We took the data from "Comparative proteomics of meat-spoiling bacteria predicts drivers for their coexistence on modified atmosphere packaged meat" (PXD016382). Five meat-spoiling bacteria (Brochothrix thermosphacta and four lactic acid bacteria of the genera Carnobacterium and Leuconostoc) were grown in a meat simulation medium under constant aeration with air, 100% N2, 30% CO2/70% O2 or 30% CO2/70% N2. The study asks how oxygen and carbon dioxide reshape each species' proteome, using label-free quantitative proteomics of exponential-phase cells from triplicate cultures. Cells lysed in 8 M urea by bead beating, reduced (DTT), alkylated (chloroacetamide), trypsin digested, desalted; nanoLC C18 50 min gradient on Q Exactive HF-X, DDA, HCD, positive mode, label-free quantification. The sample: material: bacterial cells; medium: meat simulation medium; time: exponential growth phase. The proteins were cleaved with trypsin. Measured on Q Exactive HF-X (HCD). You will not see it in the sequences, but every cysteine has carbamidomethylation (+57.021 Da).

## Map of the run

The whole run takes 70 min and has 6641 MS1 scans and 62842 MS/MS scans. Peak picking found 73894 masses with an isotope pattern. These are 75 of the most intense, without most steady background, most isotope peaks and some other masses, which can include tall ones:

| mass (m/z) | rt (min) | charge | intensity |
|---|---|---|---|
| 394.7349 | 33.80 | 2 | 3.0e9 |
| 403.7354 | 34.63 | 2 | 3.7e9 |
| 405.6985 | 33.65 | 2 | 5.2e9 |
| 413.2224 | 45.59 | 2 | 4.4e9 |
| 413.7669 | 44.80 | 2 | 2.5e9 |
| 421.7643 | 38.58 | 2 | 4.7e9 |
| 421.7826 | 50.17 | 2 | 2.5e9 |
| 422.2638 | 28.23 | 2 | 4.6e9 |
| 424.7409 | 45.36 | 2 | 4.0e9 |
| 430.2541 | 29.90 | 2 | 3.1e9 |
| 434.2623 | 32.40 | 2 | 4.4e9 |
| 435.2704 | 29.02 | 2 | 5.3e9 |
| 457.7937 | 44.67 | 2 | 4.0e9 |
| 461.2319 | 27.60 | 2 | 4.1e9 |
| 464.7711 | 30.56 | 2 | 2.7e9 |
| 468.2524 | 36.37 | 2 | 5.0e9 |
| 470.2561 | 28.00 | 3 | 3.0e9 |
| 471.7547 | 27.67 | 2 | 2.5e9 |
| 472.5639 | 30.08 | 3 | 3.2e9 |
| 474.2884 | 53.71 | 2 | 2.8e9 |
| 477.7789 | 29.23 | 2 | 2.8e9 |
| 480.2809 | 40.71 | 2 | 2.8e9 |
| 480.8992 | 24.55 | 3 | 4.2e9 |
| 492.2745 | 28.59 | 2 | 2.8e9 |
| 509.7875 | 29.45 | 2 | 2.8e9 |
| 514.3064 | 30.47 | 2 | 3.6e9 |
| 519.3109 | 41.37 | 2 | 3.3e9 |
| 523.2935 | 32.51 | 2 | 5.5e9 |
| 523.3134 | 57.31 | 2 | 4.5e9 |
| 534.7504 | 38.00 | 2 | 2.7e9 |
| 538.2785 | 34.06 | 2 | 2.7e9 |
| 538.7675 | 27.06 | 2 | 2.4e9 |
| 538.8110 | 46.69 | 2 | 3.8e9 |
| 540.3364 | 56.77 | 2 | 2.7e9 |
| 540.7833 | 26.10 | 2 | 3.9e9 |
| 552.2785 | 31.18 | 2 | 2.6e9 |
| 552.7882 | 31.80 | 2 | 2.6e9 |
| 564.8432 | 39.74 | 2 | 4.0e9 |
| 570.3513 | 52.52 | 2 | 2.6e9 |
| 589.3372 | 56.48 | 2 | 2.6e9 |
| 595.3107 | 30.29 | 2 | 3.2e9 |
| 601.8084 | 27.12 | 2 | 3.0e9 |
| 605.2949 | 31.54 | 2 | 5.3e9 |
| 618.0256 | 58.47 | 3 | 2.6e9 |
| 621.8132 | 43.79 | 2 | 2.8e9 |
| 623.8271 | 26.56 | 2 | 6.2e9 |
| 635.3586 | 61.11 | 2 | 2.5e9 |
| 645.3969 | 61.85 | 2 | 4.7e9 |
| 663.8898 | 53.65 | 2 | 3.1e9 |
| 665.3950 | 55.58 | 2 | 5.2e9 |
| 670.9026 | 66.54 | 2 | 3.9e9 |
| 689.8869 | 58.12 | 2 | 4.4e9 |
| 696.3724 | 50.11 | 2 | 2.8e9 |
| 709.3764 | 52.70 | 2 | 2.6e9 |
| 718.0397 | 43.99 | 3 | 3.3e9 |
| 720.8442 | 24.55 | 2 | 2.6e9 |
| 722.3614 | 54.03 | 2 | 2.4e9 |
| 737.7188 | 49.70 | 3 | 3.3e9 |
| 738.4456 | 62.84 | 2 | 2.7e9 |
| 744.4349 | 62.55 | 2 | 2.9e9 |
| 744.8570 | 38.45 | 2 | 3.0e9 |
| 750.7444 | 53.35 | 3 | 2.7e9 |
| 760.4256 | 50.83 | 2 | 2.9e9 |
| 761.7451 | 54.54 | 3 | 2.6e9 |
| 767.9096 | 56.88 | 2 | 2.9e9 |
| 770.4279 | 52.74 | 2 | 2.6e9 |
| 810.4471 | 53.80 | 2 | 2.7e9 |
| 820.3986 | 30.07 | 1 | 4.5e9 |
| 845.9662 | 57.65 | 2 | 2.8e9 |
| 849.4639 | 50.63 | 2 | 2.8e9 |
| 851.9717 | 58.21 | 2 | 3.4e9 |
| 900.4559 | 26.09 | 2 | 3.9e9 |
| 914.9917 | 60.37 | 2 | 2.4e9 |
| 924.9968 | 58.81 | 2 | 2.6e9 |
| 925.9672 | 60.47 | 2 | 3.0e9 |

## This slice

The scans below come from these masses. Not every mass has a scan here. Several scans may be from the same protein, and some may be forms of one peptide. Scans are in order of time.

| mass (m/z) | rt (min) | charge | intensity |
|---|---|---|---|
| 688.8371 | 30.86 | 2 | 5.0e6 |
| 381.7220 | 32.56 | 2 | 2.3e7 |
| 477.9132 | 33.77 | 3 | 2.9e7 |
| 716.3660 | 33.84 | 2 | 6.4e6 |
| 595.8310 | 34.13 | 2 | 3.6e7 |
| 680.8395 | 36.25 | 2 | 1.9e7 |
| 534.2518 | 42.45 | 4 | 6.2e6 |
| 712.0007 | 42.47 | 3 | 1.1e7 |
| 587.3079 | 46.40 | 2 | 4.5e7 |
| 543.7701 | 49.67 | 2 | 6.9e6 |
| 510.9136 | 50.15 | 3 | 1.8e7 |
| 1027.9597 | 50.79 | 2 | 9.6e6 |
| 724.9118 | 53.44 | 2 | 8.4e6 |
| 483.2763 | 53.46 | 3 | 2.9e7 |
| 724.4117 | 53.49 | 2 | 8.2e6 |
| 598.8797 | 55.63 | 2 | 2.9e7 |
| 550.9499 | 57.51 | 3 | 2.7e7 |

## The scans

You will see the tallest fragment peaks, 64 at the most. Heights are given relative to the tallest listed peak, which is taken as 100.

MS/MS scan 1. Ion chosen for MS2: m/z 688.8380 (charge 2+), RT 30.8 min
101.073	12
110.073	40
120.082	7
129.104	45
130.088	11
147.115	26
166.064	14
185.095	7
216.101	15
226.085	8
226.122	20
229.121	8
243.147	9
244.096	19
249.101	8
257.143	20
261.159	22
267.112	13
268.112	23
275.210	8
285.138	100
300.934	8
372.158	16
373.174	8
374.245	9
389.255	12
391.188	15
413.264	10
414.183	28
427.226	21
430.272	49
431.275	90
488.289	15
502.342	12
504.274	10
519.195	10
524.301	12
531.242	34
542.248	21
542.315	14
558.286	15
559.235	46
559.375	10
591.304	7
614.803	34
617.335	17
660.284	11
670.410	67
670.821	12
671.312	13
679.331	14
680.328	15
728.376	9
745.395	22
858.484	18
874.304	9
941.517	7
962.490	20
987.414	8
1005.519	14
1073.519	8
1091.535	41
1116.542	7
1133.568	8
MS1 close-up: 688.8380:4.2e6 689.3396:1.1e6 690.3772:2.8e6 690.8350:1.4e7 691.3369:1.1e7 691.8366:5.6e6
Peak assignments:
imm. Q	101.07
y1-H2O	129.10
y1-NH3	130.09
y1	147.12
a2	216.10
b2-H2O	226.09
y2-H2O	243.15
b2	244.10
y2	261.16
b3	372.16
y3	374.25
y4	488.29
b4	519.20
y9-H2O(2+)	558.29
y5	617.34
p-NH3(2+)	680.33
y6	745.40
y7	858.48
y8-CH4SO	941.52
y8	1005.52
y9-NH3	1116.54
Likeliest peptide: NEQM[Oxidation]LQENLNK
Probability: 0.99
Also possible: none

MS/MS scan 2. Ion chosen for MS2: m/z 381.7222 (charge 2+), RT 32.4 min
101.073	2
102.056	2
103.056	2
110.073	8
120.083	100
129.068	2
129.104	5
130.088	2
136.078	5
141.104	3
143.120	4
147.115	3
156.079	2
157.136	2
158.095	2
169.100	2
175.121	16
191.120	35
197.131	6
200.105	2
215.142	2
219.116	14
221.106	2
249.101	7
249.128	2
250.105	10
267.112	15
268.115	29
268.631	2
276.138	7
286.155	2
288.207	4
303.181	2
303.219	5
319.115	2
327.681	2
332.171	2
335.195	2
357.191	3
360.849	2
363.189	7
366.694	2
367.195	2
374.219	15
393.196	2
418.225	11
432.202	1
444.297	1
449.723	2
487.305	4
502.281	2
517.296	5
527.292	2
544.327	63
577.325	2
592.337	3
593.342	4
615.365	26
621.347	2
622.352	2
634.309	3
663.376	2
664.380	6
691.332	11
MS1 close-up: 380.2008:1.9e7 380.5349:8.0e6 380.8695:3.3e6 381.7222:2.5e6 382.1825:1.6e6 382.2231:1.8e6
Peak assignments:
imm. Q	101.07
imm. F	120.08
int. AG	129.07
y1-NH3	158.10
y1	175.12
a2	191.12
int. AQ	200.11
b2	219.12
b3	276.14
y2-NH3	286.16
y2	303.18
y3-NH3	357.19
y3	374.22
y4	487.31
y5	544.33
y6	615.37
Likeliest peptide: FAGIAQR
Probability: 0.99
Also possible: none

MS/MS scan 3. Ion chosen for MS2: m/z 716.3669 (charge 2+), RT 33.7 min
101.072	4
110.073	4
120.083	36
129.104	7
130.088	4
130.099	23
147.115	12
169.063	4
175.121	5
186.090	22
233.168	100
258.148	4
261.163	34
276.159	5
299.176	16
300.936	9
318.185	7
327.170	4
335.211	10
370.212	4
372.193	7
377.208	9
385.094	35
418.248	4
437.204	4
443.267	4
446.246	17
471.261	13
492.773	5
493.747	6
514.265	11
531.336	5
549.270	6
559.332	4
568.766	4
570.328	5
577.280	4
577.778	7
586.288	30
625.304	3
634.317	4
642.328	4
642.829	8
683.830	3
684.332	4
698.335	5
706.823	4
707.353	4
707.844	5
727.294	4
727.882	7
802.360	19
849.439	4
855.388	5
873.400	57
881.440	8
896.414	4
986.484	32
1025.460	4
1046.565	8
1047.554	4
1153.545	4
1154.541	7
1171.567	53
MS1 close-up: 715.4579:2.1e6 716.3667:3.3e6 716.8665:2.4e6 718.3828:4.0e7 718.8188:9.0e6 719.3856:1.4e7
Peak assignments:
imm. Q	101.07
imm. H	110.07
imm. F	120.08
y1-H2O	129.10
y1-NH3	130.09
y1	147.12
int. GQ	186.09
a2	233.17
y2-H2O	258.15
b2	261.16
y2	276.16
int. IGQ	299.18
b3	318.19
int. GQIA	370.21
y3	377.21
a4	418.25
y7(2+)	437.20
b4	446.25
y8(2+)	493.75
y4	514.27
a5	531.34
b5	559.33
y10-H2O(2+)	577.28
y10-NH3(2+)	577.78
y10(2+)	586.29
y5-NH3	625.30
y11-NH3(2+)	634.32
y5	642.33
y11(2+)	642.83
p-H2O(2+)	707.35
y6	802.36
y7-H2O	855.39
y7	873.40
y8	986.48
y10-NH3	1154.54
y10	1171.57
Likeliest peptide: FIGQIACQHTEK
Probability: 0.99
Also possible: none

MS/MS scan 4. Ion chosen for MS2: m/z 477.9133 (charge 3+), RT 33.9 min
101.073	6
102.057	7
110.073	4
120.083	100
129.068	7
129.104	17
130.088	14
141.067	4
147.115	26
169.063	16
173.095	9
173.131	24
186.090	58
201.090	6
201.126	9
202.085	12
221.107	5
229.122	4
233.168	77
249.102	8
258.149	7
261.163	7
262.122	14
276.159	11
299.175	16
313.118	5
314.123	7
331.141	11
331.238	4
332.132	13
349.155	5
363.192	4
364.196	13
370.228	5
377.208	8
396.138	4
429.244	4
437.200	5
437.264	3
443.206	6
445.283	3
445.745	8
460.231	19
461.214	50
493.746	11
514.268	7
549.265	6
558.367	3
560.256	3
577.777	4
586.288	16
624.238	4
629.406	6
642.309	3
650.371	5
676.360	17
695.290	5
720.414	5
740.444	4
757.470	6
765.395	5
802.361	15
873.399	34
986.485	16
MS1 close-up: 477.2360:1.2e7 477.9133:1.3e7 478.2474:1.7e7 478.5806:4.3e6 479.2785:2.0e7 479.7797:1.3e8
Same neutral mass as scan 3, at another charge and at about the same time. Recurring here: that scan's y3, y4, y6, y7, y7(2+), y8, y8(2+) and y10(2+).
Peak assignments:
imm. Q	101.07
imm. E	102.06
imm. H	110.07
imm. F	120.08
y1-H2O	129.10
y1-NH3	130.09
y1	147.12
int. GQ	186.09
a2	233.17
y2-H2O	258.15
b2	261.16
y2	276.16
int. IGQ	299.18
y3	377.21
y7(2+)	437.20
y8(2+)	493.75
y4	514.27
y9-NH3(2+)	549.27
y10-NH3(2+)	577.78
y10(2+)	586.29
y6	802.36
y7	873.40
y8	986.49
Likeliest peptide: FIGQIACQHTEK
Probability: 0.99
Also possible: none

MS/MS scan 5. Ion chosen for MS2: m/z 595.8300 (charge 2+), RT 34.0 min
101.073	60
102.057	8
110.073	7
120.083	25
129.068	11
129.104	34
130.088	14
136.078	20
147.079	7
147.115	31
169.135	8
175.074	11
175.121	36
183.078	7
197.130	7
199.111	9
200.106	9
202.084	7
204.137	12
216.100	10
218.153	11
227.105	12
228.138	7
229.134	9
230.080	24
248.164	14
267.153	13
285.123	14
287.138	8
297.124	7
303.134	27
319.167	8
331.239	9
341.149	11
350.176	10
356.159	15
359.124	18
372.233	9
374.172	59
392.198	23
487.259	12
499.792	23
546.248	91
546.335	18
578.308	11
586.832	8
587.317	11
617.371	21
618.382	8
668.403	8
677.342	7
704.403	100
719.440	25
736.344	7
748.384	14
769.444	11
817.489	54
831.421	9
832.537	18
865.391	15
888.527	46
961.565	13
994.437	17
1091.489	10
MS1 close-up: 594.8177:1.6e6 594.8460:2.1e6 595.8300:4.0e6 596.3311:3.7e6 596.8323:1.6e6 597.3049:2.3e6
Peak assignments:
imm. Q	101.07
y1-H2O	129.10
y1-NH3	130.09
a2	147.08
y1	147.12
b2	175.07
int. QA	200.11
int. SQ	216.10
y2	218.15
b3-H2O	285.12
int. SQA	287.14
b3	303.13
y3	331.24
b4-H2O	356.16
b4	374.17
b5	487.26
y10-H2O(2+)	499.79
y5	546.34
p-H2O(2+)	586.83
p-NH3(2+)	587.32
y6	617.37
y7	704.40
y8	817.49
y9	888.53
Likeliest peptide: SSQAISASQLAK
Probability: 0.99
Also possible: none

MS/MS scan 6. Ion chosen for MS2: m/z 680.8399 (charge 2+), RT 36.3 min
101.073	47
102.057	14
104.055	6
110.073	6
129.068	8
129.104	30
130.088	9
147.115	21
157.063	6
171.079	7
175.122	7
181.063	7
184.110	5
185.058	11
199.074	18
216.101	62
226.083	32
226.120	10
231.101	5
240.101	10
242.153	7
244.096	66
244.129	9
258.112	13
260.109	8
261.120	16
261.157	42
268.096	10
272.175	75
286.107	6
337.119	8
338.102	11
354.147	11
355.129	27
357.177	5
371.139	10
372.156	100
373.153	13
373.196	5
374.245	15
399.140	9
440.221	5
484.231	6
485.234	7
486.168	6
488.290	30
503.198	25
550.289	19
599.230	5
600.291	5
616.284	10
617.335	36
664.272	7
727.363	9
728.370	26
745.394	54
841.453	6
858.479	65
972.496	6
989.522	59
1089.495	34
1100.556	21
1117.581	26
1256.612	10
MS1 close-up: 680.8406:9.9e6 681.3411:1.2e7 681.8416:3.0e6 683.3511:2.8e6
Compared with scan 1, this peptide measures about 16.00 Da lighter. The peaks in common include that scan's b3, y1, y2, y3, y4, y5, y6 and y7. Shifted by that mass: that scan's b4 to 503.20, y8 to 989.52.
Peak assignments:
imm. Q	101.07
imm. E	102.06
imm. M	104.06
y1-H2O	129.10
y1-NH3	130.09
y1	147.12
a2	216.10
b2-H2O	226.08
int. EQ-H2O	240.10
int. LQ	242.15
b2	244.10
y2-NH3	244.13
int. EQ	258.11
int. QM	260.11
y2	261.16
b3-H2O	354.15
b3-NH3	355.13
b3	372.16
int. QML	373.20
y3	374.25
b4-NH3	486.17
y4	488.29
b4	503.20
y9-H2O(2+)	550.29
b5	616.28
y5	617.34
y6-NH3	728.37
y6	745.39
y7-NH3	841.45
y7	858.48
y8-NH3	972.50
y8	989.52
y9-NH3	1100.56
y9	1117.58
Likeliest peptide: NEQMLQENLNK
Probability: 0.99
Also possible: none

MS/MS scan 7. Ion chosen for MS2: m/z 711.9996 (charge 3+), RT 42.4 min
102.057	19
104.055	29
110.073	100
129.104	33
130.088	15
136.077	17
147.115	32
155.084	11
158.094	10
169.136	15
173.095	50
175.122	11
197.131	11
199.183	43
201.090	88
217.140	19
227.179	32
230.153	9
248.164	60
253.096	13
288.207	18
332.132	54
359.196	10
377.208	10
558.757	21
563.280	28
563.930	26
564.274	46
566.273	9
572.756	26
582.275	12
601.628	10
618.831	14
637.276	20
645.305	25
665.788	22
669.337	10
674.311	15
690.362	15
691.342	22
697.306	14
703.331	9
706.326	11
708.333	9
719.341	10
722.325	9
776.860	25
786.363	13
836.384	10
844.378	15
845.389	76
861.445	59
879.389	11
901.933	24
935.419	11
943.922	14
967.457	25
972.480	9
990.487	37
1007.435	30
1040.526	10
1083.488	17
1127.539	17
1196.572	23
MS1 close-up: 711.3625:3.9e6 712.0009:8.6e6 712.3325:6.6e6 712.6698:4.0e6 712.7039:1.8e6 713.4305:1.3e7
Peak assignments:
imm. E	102.06
imm. M	104.06
imm. H	110.07
y1-H2O	129.10
y1-NH3	130.09
imm. Y	136.08
y1	147.12
a2	173.10
b2	201.09
y2-H2O	230.15
y2	248.16
int. HD	253.10
b3	332.13
y3-H2O	359.20
y3	377.21
y5	563.28
y10(2+)	564.27
b9(2+)	572.76
b5	582.28
y15(3+)	601.63
b10(2+)	637.28
y16(3+)	645.31
b11(2+)	665.79
y6-NH3	674.31
y6	691.34
b6	697.31
p-NH3(3+)	706.33
y12(2+)	719.34
b12(2+)	722.33
y13(2+)	776.86
b13(2+)	786.36
y14-H2O(2+)	836.38
b7	844.38
y14(2+)	845.39
y8	861.45
b15(2+)	879.39
y15(2+)	901.93
b16(2+)	943.92
y16(2+)	967.46
y9-H2O	972.48
y9	990.49
b8	1007.44
y10	1127.54
Likeliest peptide: AEMLHDFYHEGLQGEETK
Probability: 0.99
Also possible: none

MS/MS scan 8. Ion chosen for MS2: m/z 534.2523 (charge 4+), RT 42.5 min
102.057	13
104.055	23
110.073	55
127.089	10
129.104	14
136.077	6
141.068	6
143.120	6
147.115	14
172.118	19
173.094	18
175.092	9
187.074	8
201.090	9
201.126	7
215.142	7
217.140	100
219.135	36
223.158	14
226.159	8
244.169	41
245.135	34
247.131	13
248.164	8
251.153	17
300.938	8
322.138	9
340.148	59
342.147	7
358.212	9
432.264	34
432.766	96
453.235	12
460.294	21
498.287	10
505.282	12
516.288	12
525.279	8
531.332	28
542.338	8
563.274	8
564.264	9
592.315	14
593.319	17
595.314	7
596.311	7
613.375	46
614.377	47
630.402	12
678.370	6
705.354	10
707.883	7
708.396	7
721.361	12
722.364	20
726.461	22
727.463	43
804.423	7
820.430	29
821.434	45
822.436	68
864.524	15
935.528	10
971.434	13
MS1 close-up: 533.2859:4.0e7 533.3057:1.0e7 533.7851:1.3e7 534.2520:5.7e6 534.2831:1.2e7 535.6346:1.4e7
Same neutral mass as scan 7, in a different charge state and at about the same time. Recurring here: that scan's b2, y1, y2 and y5.
Peak assignments:
imm. E	102.06
imm. M	104.06
imm. H	110.07
y1-H2O	129.10
imm. Y	136.08
y1	147.12
a2	173.09
b2	201.09
y2	248.16
b6-H2O(2+)	340.15
y5	563.27
b5-H2O	564.26
y7	804.42
Likeliest peptide: AEMLHDFYHEGLQGEETK
Probability: 0.90
Also possible: none
Further peaks fit a co-eluting peptide: MIVESPNFK, 2+, precursor 532.78. Ions: b2 245.14, y4 505.28, y5 592.32, y6 721.36, y7 820.43

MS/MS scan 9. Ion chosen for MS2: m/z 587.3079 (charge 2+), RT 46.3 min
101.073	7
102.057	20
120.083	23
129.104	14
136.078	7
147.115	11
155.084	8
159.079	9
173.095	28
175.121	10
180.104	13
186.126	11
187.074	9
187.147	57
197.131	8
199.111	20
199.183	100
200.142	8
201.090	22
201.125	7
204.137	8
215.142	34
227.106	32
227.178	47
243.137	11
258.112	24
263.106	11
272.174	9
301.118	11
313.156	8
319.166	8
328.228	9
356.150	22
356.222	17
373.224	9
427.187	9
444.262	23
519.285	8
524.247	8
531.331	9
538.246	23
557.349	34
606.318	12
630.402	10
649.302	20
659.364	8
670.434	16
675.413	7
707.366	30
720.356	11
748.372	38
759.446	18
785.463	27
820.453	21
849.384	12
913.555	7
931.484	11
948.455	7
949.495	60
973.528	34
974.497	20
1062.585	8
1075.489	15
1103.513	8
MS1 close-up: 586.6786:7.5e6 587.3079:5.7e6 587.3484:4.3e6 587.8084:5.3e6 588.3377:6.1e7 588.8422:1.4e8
Peak assignments:
imm. E	102.06
a2	173.10
y1	175.12
b2	201.09
b3	258.11
y2	272.17
y3	373.22
y4	444.26
y5	557.35
y6	670.43
y7	785.46
y9	973.53
Likeliest peptide: AEGMDILATPR
Probability: 0.99
Also possible: none

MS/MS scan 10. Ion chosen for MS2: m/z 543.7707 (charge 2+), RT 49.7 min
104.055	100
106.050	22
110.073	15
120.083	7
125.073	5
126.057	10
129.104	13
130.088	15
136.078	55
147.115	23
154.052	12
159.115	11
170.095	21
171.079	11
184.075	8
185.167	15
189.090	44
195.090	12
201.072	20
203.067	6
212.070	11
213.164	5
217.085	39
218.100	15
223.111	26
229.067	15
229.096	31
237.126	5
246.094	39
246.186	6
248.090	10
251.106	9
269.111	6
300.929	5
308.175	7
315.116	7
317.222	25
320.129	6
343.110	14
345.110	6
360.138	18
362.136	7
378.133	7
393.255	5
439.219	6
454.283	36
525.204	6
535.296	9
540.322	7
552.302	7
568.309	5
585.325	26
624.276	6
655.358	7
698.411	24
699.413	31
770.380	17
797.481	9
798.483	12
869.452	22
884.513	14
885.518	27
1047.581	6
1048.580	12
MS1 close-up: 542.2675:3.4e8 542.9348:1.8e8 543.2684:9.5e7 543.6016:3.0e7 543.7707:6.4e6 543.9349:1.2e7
Peak assignments:
imm. F	120.08
y1-H2O	129.10
y1-NH3	130.09
y1	147.12
a2	189.09
b2	217.09
y2	246.19
y3	393.26
y4	540.32
y5	655.36
y6	770.38
y7	869.45
Likeliest peptide: SEVDDFFVK at M+1
Probability: 0.99
Also possible: none

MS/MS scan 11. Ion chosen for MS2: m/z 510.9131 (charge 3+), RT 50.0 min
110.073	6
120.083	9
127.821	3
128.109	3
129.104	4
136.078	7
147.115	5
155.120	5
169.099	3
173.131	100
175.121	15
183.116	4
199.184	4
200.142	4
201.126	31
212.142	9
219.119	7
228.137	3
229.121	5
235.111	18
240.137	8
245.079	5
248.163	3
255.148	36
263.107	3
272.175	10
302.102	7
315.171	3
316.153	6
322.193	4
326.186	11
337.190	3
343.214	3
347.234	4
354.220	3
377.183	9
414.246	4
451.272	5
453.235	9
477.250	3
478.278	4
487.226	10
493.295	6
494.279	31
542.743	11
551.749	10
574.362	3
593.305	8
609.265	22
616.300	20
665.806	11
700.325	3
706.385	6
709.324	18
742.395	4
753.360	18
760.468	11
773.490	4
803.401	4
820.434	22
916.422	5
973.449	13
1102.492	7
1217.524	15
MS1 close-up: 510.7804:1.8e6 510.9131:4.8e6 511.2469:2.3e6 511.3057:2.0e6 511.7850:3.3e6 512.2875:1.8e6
Peak assignments:
imm. H	110.07
imm. F	120.08
imm. Y	136.08
a2	173.13
y1	175.12
b2-H2O	183.12
b2	201.13
int. ID	229.12
int. DE	245.08
int. DEG	302.10
int. SID	316.15
y2	322.19
y5(2+)	377.18
y3	453.24
y7(2+)	487.23
y8-H2O(2+)	542.74
y8(2+)	551.75
y9(2+)	609.27
y4	616.30
y10(2+)	665.81
y11-H2O(2+)	700.33
y11(2+)	709.32
y5	753.36
y6	916.42
y7	973.45
y8	1102.49
y9	1217.52
Likeliest peptide: ISIDEGYHYMFR
Probability: 0.99
Also possible: none

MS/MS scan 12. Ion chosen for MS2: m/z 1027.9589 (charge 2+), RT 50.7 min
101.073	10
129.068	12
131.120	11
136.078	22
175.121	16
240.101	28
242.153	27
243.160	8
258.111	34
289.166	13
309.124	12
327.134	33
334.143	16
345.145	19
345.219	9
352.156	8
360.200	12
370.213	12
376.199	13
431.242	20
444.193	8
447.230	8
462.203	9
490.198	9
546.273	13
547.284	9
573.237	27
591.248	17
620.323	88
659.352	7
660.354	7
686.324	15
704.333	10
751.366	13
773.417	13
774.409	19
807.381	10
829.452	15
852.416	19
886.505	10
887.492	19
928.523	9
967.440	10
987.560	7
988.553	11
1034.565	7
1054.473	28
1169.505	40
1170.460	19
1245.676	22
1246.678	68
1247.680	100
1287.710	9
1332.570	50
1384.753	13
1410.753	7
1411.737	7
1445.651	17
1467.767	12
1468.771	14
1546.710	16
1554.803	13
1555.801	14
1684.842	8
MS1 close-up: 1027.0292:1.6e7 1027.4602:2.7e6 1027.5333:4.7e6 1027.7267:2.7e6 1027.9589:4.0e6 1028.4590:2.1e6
Peak assignments:
imm. Q	101.07
imm. Y	136.08
y1	175.12
b2-H2O	240.10
b2	258.11
y2	289.17
b3-H2O	327.13
int. SYT-H2O	334.14
b3	345.15
int. SYT	352.16
y3	376.20
b4-H2O	490.20
b5-H2O	591.25
y5	620.32
b6-H2O	704.33
y6	751.37
y7	852.42
y8	967.44
y9	1054.47
y10	1169.51
y11	1332.57
y12	1445.65
y13	1546.71
Likeliest peptide: EQSYTLYDSDTMPFSNR at M+1
Probability: 0.99
Also possible: none

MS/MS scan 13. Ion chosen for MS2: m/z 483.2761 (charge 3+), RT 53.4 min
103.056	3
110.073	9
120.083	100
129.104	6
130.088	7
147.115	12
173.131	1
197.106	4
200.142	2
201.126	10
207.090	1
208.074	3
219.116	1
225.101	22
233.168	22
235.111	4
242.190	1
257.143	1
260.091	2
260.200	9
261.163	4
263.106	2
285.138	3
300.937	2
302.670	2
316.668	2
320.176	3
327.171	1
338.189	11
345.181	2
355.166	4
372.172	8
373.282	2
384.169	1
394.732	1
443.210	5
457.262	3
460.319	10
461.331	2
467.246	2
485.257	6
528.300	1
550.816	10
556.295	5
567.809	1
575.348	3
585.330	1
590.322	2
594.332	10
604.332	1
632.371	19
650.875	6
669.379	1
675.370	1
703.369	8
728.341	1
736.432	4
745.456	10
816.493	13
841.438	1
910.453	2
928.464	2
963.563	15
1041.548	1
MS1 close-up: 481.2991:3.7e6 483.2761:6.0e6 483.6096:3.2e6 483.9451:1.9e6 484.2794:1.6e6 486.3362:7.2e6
Peak assignments:
imm. H	110.07
imm. F	120.08
y1-H2O	129.10
y1-NH3	130.09
y1	147.12
int. LS-CO	173.13
int. SH-CO	197.11
int. LS	201.13
int. SH-H2O	207.09
int. FA	219.12
int. SH	225.10
a2	233.17
y2-H2O	242.19
int. HF-CO	257.14
int. GDS	260.09
y2	260.20
b2	261.16
int. HF	285.14
b5(2+)	316.67
int. LSH-H2O	320.18
int. LSH	338.19
int. SHF	372.17
y3	373.28
int. SHFA	443.21
a4	457.26
y4	460.32
b4-H2O	467.25
b4	485.26
y10(2+)	550.82
y5	575.35
y11-H2O(2+)	585.33
y11(2+)	594.33
y6	632.37
y12(2+)	650.88
a6	675.37
b6	703.37
y7	745.46
y8	816.49
y9	963.56
Likeliest peptide: FLSHFALGDSLIK
Probability: 0.90
Also possible: FISHFALGDSLIK, probability 0.05
I/L variants: identical fragment masses.

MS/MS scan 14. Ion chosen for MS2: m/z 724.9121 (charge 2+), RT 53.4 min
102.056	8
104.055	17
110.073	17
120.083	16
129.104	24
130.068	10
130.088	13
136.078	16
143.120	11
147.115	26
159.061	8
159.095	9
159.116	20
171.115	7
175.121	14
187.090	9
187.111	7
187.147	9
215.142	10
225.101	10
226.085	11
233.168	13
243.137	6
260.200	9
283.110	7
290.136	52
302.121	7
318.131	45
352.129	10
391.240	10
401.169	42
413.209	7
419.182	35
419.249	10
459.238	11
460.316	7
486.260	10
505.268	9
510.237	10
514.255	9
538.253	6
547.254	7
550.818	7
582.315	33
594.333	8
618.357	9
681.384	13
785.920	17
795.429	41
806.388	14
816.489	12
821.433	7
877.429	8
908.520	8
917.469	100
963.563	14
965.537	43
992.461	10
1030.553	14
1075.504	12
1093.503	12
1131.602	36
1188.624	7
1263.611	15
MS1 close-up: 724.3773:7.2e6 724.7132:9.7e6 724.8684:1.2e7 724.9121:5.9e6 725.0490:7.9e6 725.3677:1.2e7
Peak assignments:
imm. H	110.07
imm. F	120.08
y1-H2O	129.10
y1-NH3	130.09
y1	147.12
a2	233.17
y2	260.20
y4	460.32
y10(2+)	550.82
y11(2+)	594.33
y8	816.49
y9	963.56
b11	1188.62
Likeliest peptide: FLSHFALGDSLIK at M+1
Probability: 0.90
Also possible: FISHFALGDSLIK at M+1, probability 0.05
I/L variants: identical fragment masses.

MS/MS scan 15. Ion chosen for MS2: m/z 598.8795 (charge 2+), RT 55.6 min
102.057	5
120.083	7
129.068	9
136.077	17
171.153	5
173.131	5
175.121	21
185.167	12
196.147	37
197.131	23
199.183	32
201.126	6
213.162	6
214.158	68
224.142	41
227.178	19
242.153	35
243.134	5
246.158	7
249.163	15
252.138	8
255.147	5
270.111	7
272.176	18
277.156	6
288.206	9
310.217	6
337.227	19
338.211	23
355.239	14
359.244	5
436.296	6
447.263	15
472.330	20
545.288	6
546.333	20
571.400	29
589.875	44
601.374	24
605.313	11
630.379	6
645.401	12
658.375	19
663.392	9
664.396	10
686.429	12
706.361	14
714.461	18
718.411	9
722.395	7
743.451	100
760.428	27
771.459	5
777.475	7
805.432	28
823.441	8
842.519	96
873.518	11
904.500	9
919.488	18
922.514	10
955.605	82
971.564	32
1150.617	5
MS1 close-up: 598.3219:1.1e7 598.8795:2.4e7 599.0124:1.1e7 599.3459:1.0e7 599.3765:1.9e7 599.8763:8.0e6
Peak assignments:
y1	175.12
int. IV-CO	185.17
int. II-CO	199.18
int. IV	213.16
a2	214.16
b2-H2O	224.14
int. II	227.18
b2	242.15
y2	288.21
b3-H2O	337.23
b3-NH3	338.21
b3	355.24
b4-H2O	436.30
y4	472.33
y5	571.40
p-H2O(2+)	589.88
y6	686.43
y7	743.45
y8	842.52
y9	955.61
Likeliest peptide: QIIVGDVALLR
Probability: 0.99
Also possible: none
Further peaks fit a co-eluting peptide: VVTHDGITVLDVVSNVK, 3+, precursor 599.01. Ions: y4 447.26, y5 546.33, y6 645.40, b7 722.40, y7 760.43, b8 823.44, y8 873.52, b9 922.51

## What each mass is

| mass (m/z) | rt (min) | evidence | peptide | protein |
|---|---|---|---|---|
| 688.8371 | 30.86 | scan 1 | NEQM[Oxidation]LQENLNK | lipL |
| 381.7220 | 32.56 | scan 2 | FAGIAQR | lipL |
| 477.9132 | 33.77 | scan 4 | FIGQIACQHTEK | Transcription repressor NadR (A0AAW9JTE0) |
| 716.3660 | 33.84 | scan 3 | FIGQIACQHTEK | Transcription repressor NadR (A0AAW9JTE0) |
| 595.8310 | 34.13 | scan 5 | SSQAISASQLAK | Transcription repressor NadR (A0AAW9JTE0) |
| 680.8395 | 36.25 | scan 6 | NEQMLQENLNK | lipL |
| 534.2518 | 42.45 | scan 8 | AEMLHDFYHEGLQGEETK | lipL |
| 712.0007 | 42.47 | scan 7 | AEMLHDFYHEGLQGEETK | lipL |
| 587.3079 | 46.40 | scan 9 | AEGMDILATPR | Transcription repressor NadR (A0AAW9JTE0) |
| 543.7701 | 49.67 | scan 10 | SEVDDFFVK at M+1 | Transcription repressor NadR (A0AAW9JTE0) |
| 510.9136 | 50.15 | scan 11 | ISIDEGYHYMFR | lipL |
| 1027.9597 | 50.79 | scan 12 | EQSYTLYDSDTMPFSNR at M+1 | lipL |
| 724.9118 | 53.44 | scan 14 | FLSHFALGDSLIK at M+1 | lipL |
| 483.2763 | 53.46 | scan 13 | FLSHFALGDSLIK | lipL |
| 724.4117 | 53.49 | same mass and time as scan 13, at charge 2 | FLSHFALGDSLIK | lipL |
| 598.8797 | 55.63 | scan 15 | QIIVGDVALLR | Transcription repressor NadR (A0AAW9JTE0) |
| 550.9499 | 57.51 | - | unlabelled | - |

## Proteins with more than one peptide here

- Scans 1, 2, 6, 7, 8, 11, 12, 13 and 14: 6 peptides of Octanoyl-[GcvH]:protein N-octanoyltransferase (lipL, A0AAW9K9E8). These scans cover residues 12-41, 118-129, 165-171, 193-210 and 276-286 of its 290 residues.
- Scans 3, 4, 5, 9, 10 and 15: 5 peptides of Transcription repressor NadR (RAK27_15800, A0AAW9JTE0). These scans cover residues 17-28, 35-56, 69-80 and 119-127 of its 173 residues.